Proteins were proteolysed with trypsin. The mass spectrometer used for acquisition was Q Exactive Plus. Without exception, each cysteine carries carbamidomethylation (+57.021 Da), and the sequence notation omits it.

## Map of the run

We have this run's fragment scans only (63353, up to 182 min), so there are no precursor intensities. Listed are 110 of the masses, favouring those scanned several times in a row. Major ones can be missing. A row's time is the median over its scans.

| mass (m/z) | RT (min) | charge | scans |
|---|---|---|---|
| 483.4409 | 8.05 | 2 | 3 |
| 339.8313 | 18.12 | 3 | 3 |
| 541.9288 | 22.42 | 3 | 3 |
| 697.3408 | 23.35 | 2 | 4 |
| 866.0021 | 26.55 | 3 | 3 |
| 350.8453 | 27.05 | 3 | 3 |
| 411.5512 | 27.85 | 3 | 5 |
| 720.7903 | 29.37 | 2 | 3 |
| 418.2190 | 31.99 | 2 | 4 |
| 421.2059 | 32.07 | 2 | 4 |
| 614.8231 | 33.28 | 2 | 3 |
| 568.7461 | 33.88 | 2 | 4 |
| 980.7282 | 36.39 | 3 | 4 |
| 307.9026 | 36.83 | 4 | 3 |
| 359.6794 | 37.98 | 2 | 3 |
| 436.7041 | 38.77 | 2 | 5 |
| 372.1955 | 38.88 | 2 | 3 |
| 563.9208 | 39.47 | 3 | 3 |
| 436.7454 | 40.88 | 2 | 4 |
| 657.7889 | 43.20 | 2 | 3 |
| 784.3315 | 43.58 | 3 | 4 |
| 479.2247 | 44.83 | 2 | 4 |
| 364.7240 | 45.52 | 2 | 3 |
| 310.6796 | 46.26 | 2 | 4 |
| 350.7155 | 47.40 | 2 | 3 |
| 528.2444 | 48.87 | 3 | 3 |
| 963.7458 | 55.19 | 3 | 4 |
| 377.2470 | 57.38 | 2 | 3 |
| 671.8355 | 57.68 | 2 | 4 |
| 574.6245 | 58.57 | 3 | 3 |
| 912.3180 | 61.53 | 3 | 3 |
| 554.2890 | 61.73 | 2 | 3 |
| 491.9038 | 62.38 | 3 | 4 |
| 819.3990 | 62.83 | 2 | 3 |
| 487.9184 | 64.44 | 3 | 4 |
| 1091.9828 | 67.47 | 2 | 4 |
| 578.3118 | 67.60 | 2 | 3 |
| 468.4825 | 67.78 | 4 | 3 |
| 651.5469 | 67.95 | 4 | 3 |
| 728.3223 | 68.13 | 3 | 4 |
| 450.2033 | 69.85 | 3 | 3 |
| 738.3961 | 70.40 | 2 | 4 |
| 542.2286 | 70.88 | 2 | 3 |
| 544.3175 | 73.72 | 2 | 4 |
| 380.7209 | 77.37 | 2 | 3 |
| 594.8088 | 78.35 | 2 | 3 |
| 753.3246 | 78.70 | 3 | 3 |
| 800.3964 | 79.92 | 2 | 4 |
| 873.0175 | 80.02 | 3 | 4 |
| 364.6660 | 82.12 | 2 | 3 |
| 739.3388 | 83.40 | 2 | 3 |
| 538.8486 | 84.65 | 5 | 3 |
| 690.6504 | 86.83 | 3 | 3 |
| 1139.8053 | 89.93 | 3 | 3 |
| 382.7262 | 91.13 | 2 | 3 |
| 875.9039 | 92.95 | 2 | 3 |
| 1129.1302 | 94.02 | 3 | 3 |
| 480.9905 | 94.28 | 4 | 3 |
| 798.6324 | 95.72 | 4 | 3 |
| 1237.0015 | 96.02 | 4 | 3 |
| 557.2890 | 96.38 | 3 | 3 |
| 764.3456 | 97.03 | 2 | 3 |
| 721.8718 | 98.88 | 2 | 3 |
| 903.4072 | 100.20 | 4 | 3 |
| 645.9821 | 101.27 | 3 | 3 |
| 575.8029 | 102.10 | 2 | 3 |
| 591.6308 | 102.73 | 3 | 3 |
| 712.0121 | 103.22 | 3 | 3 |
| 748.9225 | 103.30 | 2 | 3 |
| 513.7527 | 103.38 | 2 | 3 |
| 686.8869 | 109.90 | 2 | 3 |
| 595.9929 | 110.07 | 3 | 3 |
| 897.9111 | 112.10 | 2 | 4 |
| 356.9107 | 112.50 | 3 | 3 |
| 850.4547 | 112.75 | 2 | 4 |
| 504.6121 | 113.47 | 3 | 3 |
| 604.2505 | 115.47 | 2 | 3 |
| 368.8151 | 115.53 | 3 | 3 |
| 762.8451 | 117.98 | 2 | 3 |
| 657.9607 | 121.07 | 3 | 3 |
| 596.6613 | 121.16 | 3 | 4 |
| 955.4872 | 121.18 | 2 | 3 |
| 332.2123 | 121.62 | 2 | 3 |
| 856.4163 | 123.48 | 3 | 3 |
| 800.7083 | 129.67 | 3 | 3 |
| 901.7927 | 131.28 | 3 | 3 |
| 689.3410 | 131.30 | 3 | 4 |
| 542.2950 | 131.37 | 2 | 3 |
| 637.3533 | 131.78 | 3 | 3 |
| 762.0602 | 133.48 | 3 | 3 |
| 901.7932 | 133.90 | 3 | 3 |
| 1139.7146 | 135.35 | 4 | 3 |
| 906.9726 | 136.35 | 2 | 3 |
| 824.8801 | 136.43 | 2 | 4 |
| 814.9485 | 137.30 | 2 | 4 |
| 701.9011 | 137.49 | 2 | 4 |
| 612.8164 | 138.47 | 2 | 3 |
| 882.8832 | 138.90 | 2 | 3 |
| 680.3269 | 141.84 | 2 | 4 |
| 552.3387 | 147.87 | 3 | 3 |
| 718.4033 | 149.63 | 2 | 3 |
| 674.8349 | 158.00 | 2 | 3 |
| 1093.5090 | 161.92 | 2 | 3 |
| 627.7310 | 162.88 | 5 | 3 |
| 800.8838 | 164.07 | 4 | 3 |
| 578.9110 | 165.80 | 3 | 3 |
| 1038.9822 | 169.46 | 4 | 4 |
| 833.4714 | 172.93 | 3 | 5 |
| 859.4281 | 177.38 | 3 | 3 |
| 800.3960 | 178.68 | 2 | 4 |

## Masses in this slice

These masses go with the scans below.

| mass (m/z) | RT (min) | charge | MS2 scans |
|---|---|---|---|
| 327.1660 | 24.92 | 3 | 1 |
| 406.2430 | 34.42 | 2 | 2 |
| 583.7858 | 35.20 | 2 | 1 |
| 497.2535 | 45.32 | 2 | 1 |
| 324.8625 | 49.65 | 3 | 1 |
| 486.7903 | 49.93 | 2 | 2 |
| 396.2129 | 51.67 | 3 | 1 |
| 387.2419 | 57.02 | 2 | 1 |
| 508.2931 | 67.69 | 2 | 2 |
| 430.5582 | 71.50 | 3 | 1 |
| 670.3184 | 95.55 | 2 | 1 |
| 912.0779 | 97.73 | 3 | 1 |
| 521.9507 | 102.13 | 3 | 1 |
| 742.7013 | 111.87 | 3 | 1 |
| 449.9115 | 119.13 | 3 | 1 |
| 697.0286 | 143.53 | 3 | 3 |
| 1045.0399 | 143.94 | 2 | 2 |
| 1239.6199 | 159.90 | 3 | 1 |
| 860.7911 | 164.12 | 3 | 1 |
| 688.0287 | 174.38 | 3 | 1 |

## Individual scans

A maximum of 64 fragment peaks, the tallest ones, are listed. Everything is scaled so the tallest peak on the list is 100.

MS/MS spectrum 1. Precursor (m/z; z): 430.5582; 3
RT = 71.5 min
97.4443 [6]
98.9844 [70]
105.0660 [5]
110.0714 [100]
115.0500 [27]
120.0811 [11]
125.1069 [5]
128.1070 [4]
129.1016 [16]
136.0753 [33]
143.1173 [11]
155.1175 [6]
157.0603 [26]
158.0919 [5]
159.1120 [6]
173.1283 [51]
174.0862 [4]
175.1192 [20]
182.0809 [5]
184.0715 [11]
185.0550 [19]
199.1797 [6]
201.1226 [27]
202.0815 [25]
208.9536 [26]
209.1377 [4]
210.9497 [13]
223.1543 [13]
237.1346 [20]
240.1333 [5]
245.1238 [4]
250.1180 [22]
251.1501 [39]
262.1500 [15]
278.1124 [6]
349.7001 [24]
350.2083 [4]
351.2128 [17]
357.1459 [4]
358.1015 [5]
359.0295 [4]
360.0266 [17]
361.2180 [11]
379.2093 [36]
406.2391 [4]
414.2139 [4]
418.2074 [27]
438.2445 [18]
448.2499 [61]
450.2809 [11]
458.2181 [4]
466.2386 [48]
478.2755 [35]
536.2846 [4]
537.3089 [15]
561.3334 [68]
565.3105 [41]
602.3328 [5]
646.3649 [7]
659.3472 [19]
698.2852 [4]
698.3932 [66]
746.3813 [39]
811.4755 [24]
Top candidate: SNNYLHLSVSR [0.99]
Annotation: imm H at 110.0714; imm Y at 136.0753; y1-17 at 158.0919; a2 at 174.0862; y1 at 175.1192; b2-18 at 184.0715; b2-17 at 185.0550; b2 at 202.0815; y2-17 at 245.1238; y2 at 262.1500; y6^2+ at 349.7001; y3 at 361.2180; y7^2+ at 406.2391; internal YLH at 414.2139; y4 at 448.2499; y9-17^2+ at 536.2846; y5 at 561.3334; y6 at 698.3932; y7 at 811.4755

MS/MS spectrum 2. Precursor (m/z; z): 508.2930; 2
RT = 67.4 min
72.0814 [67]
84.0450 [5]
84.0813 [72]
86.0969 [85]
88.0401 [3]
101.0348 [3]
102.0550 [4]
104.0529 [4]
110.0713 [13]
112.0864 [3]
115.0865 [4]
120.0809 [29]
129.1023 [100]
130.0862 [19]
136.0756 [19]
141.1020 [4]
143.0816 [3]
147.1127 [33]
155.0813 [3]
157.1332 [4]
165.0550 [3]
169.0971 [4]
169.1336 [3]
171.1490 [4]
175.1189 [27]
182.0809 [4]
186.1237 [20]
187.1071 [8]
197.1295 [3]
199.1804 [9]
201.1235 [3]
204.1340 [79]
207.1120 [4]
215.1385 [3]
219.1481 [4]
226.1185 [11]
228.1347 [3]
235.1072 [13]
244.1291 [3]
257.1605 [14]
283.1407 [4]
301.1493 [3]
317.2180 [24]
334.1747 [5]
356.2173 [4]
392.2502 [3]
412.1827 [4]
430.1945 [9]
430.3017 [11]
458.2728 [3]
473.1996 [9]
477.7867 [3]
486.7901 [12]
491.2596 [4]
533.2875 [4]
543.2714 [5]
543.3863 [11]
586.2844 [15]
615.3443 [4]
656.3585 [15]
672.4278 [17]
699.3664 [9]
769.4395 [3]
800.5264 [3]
Top candidate: (+43.01)-GDKELLIGK [0.90]
Annotation: imm E-18 at 84.0450; imm K-17 at 84.0813; imm L/I at 86.0969; imm D at 88.0401; b1 at 101.0348; imm E at 102.0550; y1-18 at 129.1023; y1-17 at 130.0862; y1 at 147.1127; y2-18 at 186.1237; y2-17 at 187.1071; y2 at 204.1340; y3 at 317.2180; internal ELL at 356.2173; y7-17^2+ at 392.2502; y4 at 430.3017; b4 at 473.1996; y5 at 543.3863; b5 at 586.2844; y6 at 672.4278; b6 at 699.3664; y7 at 800.5264

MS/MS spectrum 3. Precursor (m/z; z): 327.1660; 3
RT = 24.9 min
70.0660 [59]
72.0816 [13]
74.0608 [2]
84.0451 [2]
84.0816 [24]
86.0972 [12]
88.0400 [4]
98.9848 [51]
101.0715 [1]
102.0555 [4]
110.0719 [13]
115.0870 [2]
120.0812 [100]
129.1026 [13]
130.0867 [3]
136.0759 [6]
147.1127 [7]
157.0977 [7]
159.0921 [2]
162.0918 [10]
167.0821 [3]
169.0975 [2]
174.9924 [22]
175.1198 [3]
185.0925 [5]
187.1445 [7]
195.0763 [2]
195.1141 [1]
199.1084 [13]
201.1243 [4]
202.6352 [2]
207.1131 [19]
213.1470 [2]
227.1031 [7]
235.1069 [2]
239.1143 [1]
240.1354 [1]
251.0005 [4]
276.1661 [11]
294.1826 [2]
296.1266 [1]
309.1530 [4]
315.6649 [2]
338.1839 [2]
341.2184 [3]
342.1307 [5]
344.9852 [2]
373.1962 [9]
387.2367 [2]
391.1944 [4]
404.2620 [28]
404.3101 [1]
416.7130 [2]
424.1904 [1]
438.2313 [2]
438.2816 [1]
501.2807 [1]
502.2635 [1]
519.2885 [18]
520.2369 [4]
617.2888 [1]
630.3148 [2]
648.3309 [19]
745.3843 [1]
Top candidate: FSPEN(+0.98)TRK [0.99]
Annotation: imm P at 70.0660; y1^2+ at 74.0608; imm E-18 at 84.0451; imm K-17 at 84.0816; imm E at 102.0555; imm F at 120.0812; y1-18 at 129.1026; y1-17 at 130.0867; y1 at 147.1127; internal SP-28 at 157.0977; internal SP-18 at 167.0821; internal SP at 185.0925; internal PE-28 at 199.1084; y3^2+ at 202.6352; a2 at 207.1131; internal PE at 227.1031; b2 at 235.1069; y5-18^2+ at 315.6649; internal PEN(+0.98) at 342.1307; y6^2+ at 373.1962; y3-17 at 387.2367; y3 at 404.2620; y7^2+ at 416.7130; y4-18 at 501.2807; y4-17 at 502.2635; y4 at 519.2885; y5-18 at 630.3148; y5 at 648.3309; y6 at 745.3843

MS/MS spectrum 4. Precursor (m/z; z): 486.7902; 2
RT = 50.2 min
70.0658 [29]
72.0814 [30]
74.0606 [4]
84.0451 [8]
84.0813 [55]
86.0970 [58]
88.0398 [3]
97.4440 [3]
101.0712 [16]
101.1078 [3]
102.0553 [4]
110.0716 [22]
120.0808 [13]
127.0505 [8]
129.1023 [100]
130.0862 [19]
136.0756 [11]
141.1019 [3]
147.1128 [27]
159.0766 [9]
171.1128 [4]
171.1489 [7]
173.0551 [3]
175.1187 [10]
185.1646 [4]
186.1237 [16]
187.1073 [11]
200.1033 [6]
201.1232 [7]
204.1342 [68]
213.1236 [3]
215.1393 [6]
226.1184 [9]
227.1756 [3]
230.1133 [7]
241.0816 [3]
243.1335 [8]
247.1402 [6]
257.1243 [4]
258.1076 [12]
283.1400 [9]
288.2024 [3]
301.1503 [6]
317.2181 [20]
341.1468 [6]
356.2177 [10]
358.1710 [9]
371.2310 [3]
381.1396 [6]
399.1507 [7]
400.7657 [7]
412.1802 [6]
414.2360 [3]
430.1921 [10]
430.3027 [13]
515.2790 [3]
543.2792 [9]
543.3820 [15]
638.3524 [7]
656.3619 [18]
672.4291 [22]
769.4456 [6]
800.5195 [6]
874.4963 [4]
Compared with scan 2, this peptide measures about 43.01 Da lighter. Recurring here: that scan's y1, y2, y3, y4, y5, y6 and y7. Shifted by that mass: that scan's b4 to 430.1921, b5 to 543.2792, b6 to 656.3619.
Top candidate: GDKELLIGK [0.99]
Annotation: imm E-18 at 84.0451; imm K-17 at 84.0813; imm L/I at 86.0970; imm D at 88.0398; imm K at 101.1078; imm E at 102.0553; y1-18 at 129.1023; y1-17 at 130.0862; y1 at 147.1128; internal IG at 171.1128; b2 at 173.0551; y2-18 at 186.1237; y2-17 at 187.1073; y2 at 204.1342; internal EL-28 at 215.1393; internal LL at 227.1756; internal EL at 243.1335; b3-18 at 283.1400; b3 at 301.1503; y3 at 317.2181; internal ELL at 356.2177; internal KEL at 371.2310; y7^2+ at 400.7657; b4-18 at 412.1802; b4 at 430.1921; y4 at 430.3027; a5 at 515.2790; b5 at 543.2792; y5 at 543.3820; b6-18 at 638.3524; b6 at 656.3619; y6 at 672.4291; b7 at 769.4456; y7 at 800.5195

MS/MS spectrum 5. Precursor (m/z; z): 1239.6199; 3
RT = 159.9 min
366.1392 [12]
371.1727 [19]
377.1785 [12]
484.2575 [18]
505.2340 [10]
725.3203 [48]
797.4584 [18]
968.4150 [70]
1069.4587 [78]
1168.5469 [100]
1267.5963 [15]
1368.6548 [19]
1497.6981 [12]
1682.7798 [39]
Top candidate: TIVPICLPNNGLAQELTQAGQETVVTGWGYQSDR selected as M+1 [0.85]
Annotation: internal PIC at 371.1727; y3 at 377.1785; internal PICL at 484.2575; y4 at 505.2340; y6 at 725.3203; b7 at 797.4584; y8 at 968.4150; y9 at 1069.4587; y10 at 1168.5469; y11 at 1267.5963; y12 at 1368.6548; y13 at 1497.6981; y15 at 1682.7798

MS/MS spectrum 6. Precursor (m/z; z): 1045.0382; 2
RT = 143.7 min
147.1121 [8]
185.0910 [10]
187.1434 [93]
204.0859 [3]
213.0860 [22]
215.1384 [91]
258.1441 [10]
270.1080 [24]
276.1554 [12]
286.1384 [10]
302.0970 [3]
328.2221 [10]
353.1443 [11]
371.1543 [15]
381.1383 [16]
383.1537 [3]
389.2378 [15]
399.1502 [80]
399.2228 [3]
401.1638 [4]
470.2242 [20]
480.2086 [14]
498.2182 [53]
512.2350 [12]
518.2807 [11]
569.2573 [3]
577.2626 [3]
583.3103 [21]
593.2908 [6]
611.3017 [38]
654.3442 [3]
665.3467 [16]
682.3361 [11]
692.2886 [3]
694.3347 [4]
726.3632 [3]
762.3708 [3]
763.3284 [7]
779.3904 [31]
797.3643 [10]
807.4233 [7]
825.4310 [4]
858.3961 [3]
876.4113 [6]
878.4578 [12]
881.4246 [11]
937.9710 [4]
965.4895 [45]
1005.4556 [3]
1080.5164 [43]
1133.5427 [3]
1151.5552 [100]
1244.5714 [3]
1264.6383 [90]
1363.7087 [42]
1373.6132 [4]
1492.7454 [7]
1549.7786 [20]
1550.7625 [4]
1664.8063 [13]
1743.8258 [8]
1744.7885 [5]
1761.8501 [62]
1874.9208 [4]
Top candidate: TILPDGEVIADSVNFEIEK [0.99]
Annotation: y1 at 147.1121; internal PD-28 at 185.0910; a2 at 187.1434; internal PD at 213.0860; b2 at 215.1384; y2-18 at 258.1441; internal PDG at 270.1080; y2 at 276.1554; internal GEV at 286.1384; internal DGE at 302.0970; b3 at 328.2221; y3 at 389.2378; internal PDGE at 399.1502; internal GEVI at 399.2228; internal DGEV at 401.1638; internal PDGEV at 498.2182; y4 at 518.2807; internal PDGEVI at 611.3017; y5 at 665.3467; b7 at 726.3632; y6-17 at 762.3708; y6 at 779.3904; b8-18 at 807.4233; b8 at 825.4310; y7 at 878.4578; y16^2+ at 881.4246; y17^2+ at 937.9710; y8 at 965.4895; y9 at 1080.5164; y10-18 at 1133.5427; y10 at 1151.5552; y11 at 1264.6383; y12 at 1363.7087; y13 at 1492.7454; y14 at 1549.7786; y15 at 1664.8063; y16-18 at 1743.8258; y16 at 1761.8501; y17 at 1874.9208

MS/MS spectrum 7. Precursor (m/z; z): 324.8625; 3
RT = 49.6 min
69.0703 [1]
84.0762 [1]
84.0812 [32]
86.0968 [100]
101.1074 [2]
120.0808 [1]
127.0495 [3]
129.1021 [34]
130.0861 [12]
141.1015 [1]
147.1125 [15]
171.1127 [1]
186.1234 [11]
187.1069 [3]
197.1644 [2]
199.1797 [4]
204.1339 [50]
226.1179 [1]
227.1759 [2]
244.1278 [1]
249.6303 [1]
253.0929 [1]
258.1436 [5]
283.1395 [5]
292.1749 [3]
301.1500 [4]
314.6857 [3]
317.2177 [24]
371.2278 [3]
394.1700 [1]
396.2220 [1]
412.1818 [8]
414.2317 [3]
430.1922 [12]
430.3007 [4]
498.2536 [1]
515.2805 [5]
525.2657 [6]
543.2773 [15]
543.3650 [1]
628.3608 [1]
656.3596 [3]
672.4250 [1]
Same neutral mass as scan 4, in a different charge state. Shared peaks include that scan's b4, b5, b6, y1, y2, y3, y4 and y6.
Top candidate: GDKELLIGK [0.99]
Annotation: imm K-17 at 84.0812; imm L/I at 86.0968; imm K at 101.1074; y1-18 at 129.1021; y1-17 at 130.0861; y1 at 147.1125; internal IG at 171.1127; y2-18 at 186.1234; y2-17 at 187.1069; internal LL-28 at 199.1797; y2 at 204.1339; internal LL at 227.1759; internal DK at 244.1278; internal KE at 258.1436; b3-18 at 283.1395; b3 at 301.1500; y3 at 317.2177; internal KEL at 371.2278; b4-18 at 412.1818; b4 at 430.1922; y4 at 430.3007; a5 at 515.2805; b5-18 at 525.2657; b5 at 543.2773; a6 at 628.3608; b6 at 656.3596; y6 at 672.4250

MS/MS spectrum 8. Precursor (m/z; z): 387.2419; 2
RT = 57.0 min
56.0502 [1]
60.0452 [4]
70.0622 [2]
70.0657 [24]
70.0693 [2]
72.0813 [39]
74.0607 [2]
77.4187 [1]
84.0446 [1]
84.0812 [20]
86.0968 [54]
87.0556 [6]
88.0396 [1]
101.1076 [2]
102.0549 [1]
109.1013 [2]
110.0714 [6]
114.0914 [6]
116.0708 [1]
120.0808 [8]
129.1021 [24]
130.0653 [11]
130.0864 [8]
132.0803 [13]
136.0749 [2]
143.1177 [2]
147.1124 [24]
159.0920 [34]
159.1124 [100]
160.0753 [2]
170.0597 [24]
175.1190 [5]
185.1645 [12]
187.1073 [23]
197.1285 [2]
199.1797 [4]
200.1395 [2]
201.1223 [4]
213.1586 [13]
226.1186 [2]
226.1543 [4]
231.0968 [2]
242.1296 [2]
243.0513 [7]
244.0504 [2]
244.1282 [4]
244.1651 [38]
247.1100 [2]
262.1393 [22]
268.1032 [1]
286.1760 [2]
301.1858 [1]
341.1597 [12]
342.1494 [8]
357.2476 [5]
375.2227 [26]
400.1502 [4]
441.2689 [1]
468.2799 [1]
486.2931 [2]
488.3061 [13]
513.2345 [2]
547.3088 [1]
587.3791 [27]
Top candidate: SVVILDK [0.95]
Annotation: a1 at 60.0452; imm V at 72.0813; imm K-17 at 84.0812; imm L/I at 86.0968; imm D at 88.0396; imm K at 101.1076; y1-18 at 129.1021; y1-17 at 130.0864; y1 at 147.1124; a2 at 159.1124; internal VI-28 at 185.1645; b2 at 187.1073; internal VI at 213.1586; y2-18 at 244.1282; y2 at 262.1393; b3 at 286.1760; y3 at 375.2227; internal VILD at 441.2689; y4 at 488.3061; y5 at 587.3791

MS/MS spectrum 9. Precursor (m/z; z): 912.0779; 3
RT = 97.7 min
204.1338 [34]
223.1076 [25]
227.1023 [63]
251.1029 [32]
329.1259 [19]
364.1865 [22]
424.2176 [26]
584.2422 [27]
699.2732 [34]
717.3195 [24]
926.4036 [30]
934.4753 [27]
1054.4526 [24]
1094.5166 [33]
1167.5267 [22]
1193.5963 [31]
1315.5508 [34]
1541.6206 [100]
Top candidate: SYILKDDVCVPETCQNIDCGYGK [0.99]
Annotation: y2 at 204.1338; a2 at 223.1076; internal PE at 227.1023; b2 at 251.1029; b3 at 364.1865; y4 at 424.2176; y5 at 584.2422; y6 at 699.2732; y8 at 926.4036; b8 at 934.4753; y9 at 1054.4526; b9 at 1094.5166; b10 at 1193.5963; y11 at 1315.5508; y13 at 1541.6206

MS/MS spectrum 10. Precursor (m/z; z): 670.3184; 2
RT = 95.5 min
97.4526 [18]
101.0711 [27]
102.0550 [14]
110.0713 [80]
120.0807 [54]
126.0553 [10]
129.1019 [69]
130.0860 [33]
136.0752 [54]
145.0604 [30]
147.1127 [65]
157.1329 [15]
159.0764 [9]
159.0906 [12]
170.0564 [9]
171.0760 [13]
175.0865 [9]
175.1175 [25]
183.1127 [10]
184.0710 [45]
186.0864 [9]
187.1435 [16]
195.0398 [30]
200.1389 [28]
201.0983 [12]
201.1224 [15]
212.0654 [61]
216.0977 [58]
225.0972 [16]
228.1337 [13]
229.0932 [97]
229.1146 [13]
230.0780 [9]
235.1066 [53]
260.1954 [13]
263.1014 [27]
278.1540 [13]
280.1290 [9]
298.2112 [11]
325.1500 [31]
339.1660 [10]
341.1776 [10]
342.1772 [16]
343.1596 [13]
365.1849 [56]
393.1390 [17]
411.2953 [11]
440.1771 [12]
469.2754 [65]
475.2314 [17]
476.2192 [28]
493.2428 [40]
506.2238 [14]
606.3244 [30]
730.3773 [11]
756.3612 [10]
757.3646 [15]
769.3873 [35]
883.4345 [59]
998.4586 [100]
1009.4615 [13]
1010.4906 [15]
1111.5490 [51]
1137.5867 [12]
Top candidate: NNLDNYIQSMK [0.99]
Annotation: imm Q at 101.0711; y1-18 at 129.1019; y1-17 at 130.0860; imm Y at 136.0752; y1 at 147.1127; internal NL-28 at 200.1389; a2 at 201.0983; b2-17 at 212.0654; internal QS at 216.0977; internal NL at 228.1337; b2 at 229.0932; internal DN at 230.0780; y2 at 278.1540; b3-17 at 325.1500; b3 at 342.1772; internal NLD at 343.1596; y3 at 365.1849; internal DNY at 393.1390; b4-17 at 440.1771; y4-18 at 475.2314; y4-17 at 476.2192; y4 at 493.2428; internal LDNY at 506.2238; y5 at 606.3244; y6 at 769.3873; y7 at 883.4345; y8 at 998.4586; y9 at 1111.5490

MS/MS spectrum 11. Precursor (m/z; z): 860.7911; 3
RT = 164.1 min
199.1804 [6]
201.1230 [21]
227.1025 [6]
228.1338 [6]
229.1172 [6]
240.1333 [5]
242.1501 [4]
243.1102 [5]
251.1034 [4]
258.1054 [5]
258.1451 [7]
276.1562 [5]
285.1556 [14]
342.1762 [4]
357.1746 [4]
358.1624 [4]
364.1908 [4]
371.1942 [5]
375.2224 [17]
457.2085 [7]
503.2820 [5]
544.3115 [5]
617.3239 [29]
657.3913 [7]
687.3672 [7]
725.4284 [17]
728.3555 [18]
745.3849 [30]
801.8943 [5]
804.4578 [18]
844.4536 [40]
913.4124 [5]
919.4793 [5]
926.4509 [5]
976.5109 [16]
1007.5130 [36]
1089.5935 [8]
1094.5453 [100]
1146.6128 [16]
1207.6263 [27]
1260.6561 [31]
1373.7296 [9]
Top candidate: KSLSQLFN(+0.98)GLGNLLSYVQNQVEK [0.98]
Annotation: internal SL at 201.1230; internal NL at 228.1338; internal VE at 229.1172; internal QL at 242.1501; internal QN at 243.1102; internal SY at 251.1034; y2-18 at 258.1451; y2 at 276.1562; internal LGN at 285.1556; internal VQN at 342.1762; internal QVE at 357.1746; y6-18^2+ at 364.1908; y3 at 375.2224; y4 at 503.2820; b5 at 544.3115; y5 at 617.3239; b6 at 657.3913; b13^2+ at 687.3672; y6-17 at 728.3555; y6 at 745.3849; b7 at 804.4578; y7 at 844.4536; b8 at 919.4793; b9 at 976.5109; y8 at 1007.5130; b10 at 1089.5935; y9 at 1094.5453; b11 at 1146.6128; y10 at 1207.6263; b12 at 1260.6561; b13 at 1373.7296

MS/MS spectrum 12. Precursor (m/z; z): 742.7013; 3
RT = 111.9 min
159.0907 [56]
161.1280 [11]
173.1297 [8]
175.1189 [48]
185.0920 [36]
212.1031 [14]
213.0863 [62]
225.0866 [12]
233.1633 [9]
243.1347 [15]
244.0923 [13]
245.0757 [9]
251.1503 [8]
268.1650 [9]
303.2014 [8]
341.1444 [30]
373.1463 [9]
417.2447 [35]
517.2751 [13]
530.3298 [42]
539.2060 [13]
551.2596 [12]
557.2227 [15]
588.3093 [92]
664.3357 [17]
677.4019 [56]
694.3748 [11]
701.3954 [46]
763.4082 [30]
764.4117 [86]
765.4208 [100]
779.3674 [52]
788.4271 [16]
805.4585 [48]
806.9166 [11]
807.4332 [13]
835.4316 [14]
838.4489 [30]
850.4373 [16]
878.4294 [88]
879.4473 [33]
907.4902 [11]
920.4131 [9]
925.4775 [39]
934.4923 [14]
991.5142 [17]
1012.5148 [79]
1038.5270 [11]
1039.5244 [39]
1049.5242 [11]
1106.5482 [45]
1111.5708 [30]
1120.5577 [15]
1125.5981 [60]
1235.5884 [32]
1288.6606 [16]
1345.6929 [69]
Top candidate: PDQTDGPGLGYLSSHIANVER [0.99]
Annotation: y1 at 175.1189; a2 at 185.0920; internal GPG at 212.1031; b2 at 213.0863; internal DQ at 244.0923; internal HI at 251.1503; internal PGL at 268.1650; b3 at 341.1444; y4 at 517.2751; b5-18 at 539.2060; b5 at 557.2227; y5 at 588.3093; y12-18^2+ at 664.3357; y6 at 701.3954; y15^2+ at 806.9166; y16^2+ at 835.4316; y7 at 838.4489; b10-18 at 920.4131; y8 at 925.4775; y9 at 1012.5148; y10 at 1125.5981; y11 at 1288.6606; y12 at 1345.6929

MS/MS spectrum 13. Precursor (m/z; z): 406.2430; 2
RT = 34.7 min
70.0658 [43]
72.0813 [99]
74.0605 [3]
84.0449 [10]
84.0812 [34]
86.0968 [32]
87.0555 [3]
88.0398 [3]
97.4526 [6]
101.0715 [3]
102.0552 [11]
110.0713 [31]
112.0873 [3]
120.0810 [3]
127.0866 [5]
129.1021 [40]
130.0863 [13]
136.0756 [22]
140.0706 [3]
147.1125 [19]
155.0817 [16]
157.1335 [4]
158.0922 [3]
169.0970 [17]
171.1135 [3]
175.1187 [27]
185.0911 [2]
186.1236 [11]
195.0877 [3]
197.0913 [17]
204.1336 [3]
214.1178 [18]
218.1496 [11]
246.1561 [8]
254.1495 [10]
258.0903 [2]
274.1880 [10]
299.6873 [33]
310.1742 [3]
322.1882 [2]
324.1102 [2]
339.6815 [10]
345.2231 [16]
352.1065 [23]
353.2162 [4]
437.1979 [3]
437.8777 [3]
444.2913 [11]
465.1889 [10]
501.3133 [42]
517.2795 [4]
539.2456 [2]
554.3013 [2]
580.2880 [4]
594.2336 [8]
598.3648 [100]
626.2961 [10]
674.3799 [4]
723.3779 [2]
Top candidate: VNPGVVAR [0.99]
Annotation: imm P at 70.0658; imm V at 72.0813; imm N at 87.0555; imm R-17 at 112.0873; internal PG-28 at 127.0866; internal PG at 155.0817; y1-17 at 158.0922; internal VA at 171.1135; y1 at 175.1187; a2 at 186.1236; b2-17 at 197.0913; b2 at 214.1178; y2 at 246.1561; internal PGV at 254.1495; y6^2+ at 299.6873; y3 at 345.2231; internal PGVV at 353.2162; y4 at 444.2913; y5 at 501.3133; y6 at 598.3648

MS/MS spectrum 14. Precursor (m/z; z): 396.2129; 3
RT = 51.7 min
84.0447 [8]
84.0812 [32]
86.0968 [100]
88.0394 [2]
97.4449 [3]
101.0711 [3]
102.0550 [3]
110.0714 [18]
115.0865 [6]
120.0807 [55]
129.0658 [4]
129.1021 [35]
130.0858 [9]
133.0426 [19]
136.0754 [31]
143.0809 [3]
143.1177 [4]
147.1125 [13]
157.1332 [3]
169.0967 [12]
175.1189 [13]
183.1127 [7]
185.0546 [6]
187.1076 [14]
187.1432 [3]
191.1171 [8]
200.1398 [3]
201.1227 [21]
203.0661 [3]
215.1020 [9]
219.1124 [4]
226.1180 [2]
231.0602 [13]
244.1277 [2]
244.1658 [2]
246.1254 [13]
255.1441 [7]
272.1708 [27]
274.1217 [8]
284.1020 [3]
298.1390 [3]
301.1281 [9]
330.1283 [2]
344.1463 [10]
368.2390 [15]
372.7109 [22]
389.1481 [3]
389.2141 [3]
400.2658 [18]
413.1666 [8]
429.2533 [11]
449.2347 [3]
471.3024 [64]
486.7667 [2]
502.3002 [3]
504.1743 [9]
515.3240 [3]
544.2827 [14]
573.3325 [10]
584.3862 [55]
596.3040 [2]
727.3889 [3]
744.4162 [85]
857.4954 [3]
Top candidate: VDDIIKCAPR [0.98]
Annotation: imm K-17 at 84.0812; imm L/I at 86.0968; imm D at 88.0394; imm C(cam) at 133.0426; y1 at 175.1189; a2 at 187.1076; b2 at 215.1020; y2-17 at 255.1441; y2 at 272.1708; b3 at 330.1283; internal DDI at 344.1463; y6^2+ at 372.7109; y7^2+ at 429.2533; y8^2+ at 486.7667; y9^2+ at 544.2827; y6-17 at 727.3889; y6 at 744.4162; y7 at 857.4954

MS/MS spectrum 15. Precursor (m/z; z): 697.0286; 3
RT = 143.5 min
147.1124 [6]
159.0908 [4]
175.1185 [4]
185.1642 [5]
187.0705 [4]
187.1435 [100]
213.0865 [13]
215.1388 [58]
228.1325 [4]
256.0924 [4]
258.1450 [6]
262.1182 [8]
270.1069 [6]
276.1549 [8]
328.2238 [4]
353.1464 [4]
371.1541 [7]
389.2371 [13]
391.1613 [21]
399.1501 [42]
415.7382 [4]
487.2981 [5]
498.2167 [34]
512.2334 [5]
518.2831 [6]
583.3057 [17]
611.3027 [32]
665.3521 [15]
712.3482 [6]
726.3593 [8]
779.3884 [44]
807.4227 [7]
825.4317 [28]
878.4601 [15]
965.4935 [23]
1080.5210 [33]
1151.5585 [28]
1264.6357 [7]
The same neutral mass as scan 6, in a different charge state and at about the same time. Recurring here: that scan's y4, y5, y6, y7, y8, y9, y10 and y11.
Top candidate: TILPDGEVIADSVNFEIEK [0.99]
Annotation: y1 at 147.1124; internal GE at 187.0705; a2 at 187.1435; internal PD at 213.0865; b2 at 215.1388; y2-18 at 258.1450; internal NF at 262.1182; internal PDG at 270.1069; y2 at 276.1549; b3 at 328.2238; y3 at 389.2371; internal NFE at 391.1613; internal PDGE at 399.1501; internal PDGEV at 498.2167; y4 at 518.2831; internal PDGEVI at 611.3027; y5 at 665.3521; b7 at 726.3593; y6 at 779.3884; b8-18 at 807.4227; b8 at 825.4317; y7 at 878.4601; y8 at 965.4935; y9 at 1080.5210; y10 at 1151.5585; y11 at 1264.6357

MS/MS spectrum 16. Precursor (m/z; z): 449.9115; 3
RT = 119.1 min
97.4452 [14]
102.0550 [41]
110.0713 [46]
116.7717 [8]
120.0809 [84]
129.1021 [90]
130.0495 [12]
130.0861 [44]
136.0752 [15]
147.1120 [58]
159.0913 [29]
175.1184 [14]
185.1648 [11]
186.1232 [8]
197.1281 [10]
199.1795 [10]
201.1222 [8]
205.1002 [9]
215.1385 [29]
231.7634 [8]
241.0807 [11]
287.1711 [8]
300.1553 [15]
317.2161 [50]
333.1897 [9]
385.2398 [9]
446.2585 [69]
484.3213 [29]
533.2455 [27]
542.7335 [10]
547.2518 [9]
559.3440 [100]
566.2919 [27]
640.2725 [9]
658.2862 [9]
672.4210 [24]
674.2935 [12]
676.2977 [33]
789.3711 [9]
Top candidate: GKTMEEILEGLK [0.99]
Annotation: imm E at 102.0550; y1-18 at 129.1021; y1-17 at 130.0861; y1 at 147.1120; b2 at 186.1232; b3 at 287.1711; internal LEG at 300.1553; y3 at 317.2161; y4 at 446.2585; b5 at 547.2518; y5 at 559.3440; b6-18 at 658.2862; y6 at 672.4210; b6 at 676.2977; b7 at 789.3711

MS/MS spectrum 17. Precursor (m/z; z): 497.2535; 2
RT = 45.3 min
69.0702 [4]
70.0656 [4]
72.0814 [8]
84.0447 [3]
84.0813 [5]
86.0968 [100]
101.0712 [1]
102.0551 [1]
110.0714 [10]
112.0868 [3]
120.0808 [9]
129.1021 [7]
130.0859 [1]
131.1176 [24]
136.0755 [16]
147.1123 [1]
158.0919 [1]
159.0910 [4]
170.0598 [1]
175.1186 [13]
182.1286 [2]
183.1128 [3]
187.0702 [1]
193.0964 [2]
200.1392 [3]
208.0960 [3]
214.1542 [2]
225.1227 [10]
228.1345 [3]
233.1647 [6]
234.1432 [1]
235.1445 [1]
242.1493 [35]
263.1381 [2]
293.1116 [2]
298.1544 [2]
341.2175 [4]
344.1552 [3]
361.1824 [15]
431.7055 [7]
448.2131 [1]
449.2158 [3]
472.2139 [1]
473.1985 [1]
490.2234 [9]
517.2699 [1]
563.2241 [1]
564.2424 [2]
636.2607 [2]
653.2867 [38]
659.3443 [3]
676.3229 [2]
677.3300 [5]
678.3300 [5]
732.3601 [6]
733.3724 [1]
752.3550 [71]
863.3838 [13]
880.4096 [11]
Top candidate: IQVYEGER [0.99]
Annotation: imm V at 72.0814; imm E-18 at 84.0447; imm L/I at 86.0968; imm Q at 101.0712; imm E at 102.0551; imm R-17 at 112.0868; imm Y at 136.0755; y1-17 at 158.0919; y1 at 175.1186; internal EG at 187.0702; internal QV-28 at 200.1392; a2 at 214.1542; b2-17 at 225.1227; internal QV at 228.1345; internal VY-28 at 235.1445; b2 at 242.1493; internal VY at 263.1381; internal YE at 293.1116; b3 at 341.2175; y3-17 at 344.1552; y3 at 361.1824; y7-18^2+ at 431.7055; y4-18 at 472.2139; y4-17 at 473.1985; y4 at 490.2234; y5-17 at 636.2607; y5 at 653.2867; y6 at 752.3550; y7-17 at 863.3838; y7 at 880.4096

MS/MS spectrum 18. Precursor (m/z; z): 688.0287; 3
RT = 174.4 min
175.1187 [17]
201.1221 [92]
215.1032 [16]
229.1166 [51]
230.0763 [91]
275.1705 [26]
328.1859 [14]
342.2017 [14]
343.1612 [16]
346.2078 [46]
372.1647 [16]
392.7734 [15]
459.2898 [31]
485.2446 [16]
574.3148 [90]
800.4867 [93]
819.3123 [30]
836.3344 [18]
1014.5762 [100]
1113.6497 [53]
Top candidate: DNLTDNYLVDVILDIAGAK [0.99]
Annotation: y2-17 at 201.1221; internal VD at 215.1032; internal LD at 229.1166; b2 at 230.0763; y3 at 275.1705; internal LVD at 328.1859; internal ILD at 342.2017; b3 at 343.1612; y4 at 346.2078; y5 at 459.2898; y6 at 574.3148; y8 at 800.4867; b7-17 at 819.3123; b7 at 836.3344; y10 at 1014.5762; y11 at 1113.6497

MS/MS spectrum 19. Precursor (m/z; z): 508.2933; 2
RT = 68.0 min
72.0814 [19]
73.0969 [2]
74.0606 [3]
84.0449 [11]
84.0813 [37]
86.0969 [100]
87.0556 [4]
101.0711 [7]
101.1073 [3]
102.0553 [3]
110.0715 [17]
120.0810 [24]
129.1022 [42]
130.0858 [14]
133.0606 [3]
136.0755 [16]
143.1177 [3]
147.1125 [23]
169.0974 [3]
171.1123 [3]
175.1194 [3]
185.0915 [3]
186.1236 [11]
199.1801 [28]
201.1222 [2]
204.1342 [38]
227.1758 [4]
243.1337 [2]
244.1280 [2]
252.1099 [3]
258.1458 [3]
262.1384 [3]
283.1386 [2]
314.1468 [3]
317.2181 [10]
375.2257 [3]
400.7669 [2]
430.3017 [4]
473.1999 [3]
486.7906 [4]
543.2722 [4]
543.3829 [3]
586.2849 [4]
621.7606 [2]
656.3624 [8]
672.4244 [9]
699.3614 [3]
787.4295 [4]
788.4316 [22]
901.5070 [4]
Same precursor as scan 2. Shared peaks include that scan's b5, b6, y1, y2, y3, y4, y5 and y6.
Top candidate: (+43.01)-GDKELLIGK [0.85]
Annotation: imm E-18 at 84.0449; imm K-17 at 84.0813; imm L/I at 86.0969; imm K at 101.1073; imm E at 102.0553; y1-18 at 129.1022; y1-17 at 130.0858; internal IG-28 at 143.1177; y1 at 147.1125; internal IG at 171.1123; y2-18 at 186.1236; internal LL-28 at 199.1801; y2 at 204.1342; internal LL at 227.1758; internal EL at 243.1337; internal DK at 244.1280; internal KE at 258.1458; y3 at 317.2181; y7^2+ at 400.7669; y4 at 430.3017; b4 at 473.1999; y5 at 543.3829; b5 at 586.2849; y6 at 672.4244; b6 at 699.3614

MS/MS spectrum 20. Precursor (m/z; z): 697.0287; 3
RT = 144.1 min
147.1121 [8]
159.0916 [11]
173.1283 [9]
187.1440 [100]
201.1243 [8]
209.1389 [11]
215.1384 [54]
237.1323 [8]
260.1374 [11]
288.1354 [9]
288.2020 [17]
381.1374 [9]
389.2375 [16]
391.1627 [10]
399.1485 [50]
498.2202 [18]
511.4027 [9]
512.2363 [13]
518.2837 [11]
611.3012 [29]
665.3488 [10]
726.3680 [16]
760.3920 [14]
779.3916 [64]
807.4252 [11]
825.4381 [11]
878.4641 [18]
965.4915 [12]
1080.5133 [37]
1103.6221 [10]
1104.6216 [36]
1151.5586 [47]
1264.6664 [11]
Same precursor as scan 15. The peaks in common include that scan's y3, y4, y5, y6, y7, y8, y9 and y10.
Top candidate: TILPDGEVIADSVNFEIEK [0.99]
Annotation: y1 at 147.1121; a2 at 187.1440; b2 at 215.1384; y3 at 389.2375; internal NFE at 391.1627; internal PDGE at 399.1485; internal PDGEV at 498.2202; y4 at 518.2837; internal PDGEVI at 611.3012; y5 at 665.3488; b7 at 726.3680; y6 at 779.3916; b8-18 at 807.4252; b8 at 825.4381; y7 at 878.4641; y8 at 965.4915; y9 at 1080.5133; y10 at 1151.5586

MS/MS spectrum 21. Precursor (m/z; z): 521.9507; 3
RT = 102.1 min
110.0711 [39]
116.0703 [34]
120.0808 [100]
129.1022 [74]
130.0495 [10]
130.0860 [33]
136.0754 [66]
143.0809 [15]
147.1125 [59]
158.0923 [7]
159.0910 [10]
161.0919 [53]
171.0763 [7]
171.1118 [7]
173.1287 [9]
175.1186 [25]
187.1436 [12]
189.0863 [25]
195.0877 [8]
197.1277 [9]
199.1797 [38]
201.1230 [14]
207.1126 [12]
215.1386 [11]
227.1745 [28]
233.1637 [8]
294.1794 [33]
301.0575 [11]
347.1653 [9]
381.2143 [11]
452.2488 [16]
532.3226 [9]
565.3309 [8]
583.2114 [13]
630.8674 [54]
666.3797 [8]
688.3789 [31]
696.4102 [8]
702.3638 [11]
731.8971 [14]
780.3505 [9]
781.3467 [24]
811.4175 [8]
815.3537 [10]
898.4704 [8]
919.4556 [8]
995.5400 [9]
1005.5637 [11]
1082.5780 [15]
Top candidate: TSDVRPELTLASFK [0.99]
Annotation: imm F at 120.0808; y1-18 at 129.1022; y1-17 at 130.0860; y1 at 147.1125; a2 at 161.0919; b2-18 at 171.0763; internal LT-28 at 187.1436; b2 at 189.0863; internal LT-18 at 197.1277; internal LT at 215.1386; y2 at 294.1794; y3 at 381.2143; y4 at 452.2488; y5 at 565.3309; y11^2+ at 630.8674; y6 at 666.3797; y12^2+ at 688.3789; y13^2+ at 731.8971; b8 at 898.4704; y9 at 1005.5637

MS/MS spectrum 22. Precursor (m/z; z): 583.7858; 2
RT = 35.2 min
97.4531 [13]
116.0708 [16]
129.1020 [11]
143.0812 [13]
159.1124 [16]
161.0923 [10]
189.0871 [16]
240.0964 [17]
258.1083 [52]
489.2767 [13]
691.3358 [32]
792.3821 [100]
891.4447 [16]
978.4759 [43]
Top candidate: STSVESSNLSR [0.90]
Annotation: a2 at 161.0923; b2 at 189.0871; b3-18 at 258.1083; y4 at 489.2767; y7 at 792.3821; y8 at 891.4447; y9 at 978.4759

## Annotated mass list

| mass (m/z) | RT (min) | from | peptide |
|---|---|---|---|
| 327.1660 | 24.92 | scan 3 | FSPEN(+0.98)TRK |
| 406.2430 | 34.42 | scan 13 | VNPGVVAR |
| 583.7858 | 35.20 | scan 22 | STSVESSNLSR |
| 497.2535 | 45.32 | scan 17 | IQVYEGER |
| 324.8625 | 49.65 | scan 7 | GDKELLIGK |
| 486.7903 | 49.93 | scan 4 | GDKELLIGK |
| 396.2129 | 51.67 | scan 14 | VDDIIKCAPR |
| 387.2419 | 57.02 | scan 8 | SVVILDK |
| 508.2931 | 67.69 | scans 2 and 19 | (+43.01)-GDKELLIGK |
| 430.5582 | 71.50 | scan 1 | SNNYLHLSVSR |
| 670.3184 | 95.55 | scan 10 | NNLDNYIQSMK |
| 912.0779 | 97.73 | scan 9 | SYILKDDVCVPETCQNIDCGYGK |
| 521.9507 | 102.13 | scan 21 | TSDVRPELTLASFK |
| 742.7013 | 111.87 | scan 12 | PDQTDGPGLGYLSSHIANVER |
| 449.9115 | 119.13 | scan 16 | GKTMEEILEGLK |
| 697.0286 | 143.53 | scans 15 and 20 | TILPDGEVIADSVNFEIEK |
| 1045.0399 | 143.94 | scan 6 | TILPDGEVIADSVNFEIEK |
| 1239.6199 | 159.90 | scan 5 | TIVPICLPNNGLAQELTQAGQETVVTGWGYQSDR selected as M+1 |
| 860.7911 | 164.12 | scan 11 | KSLSQLFN(+0.98)GLGNLLSYVQNQVEK |
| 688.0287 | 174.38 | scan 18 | DNLTDNYLVDVILDIAGAK |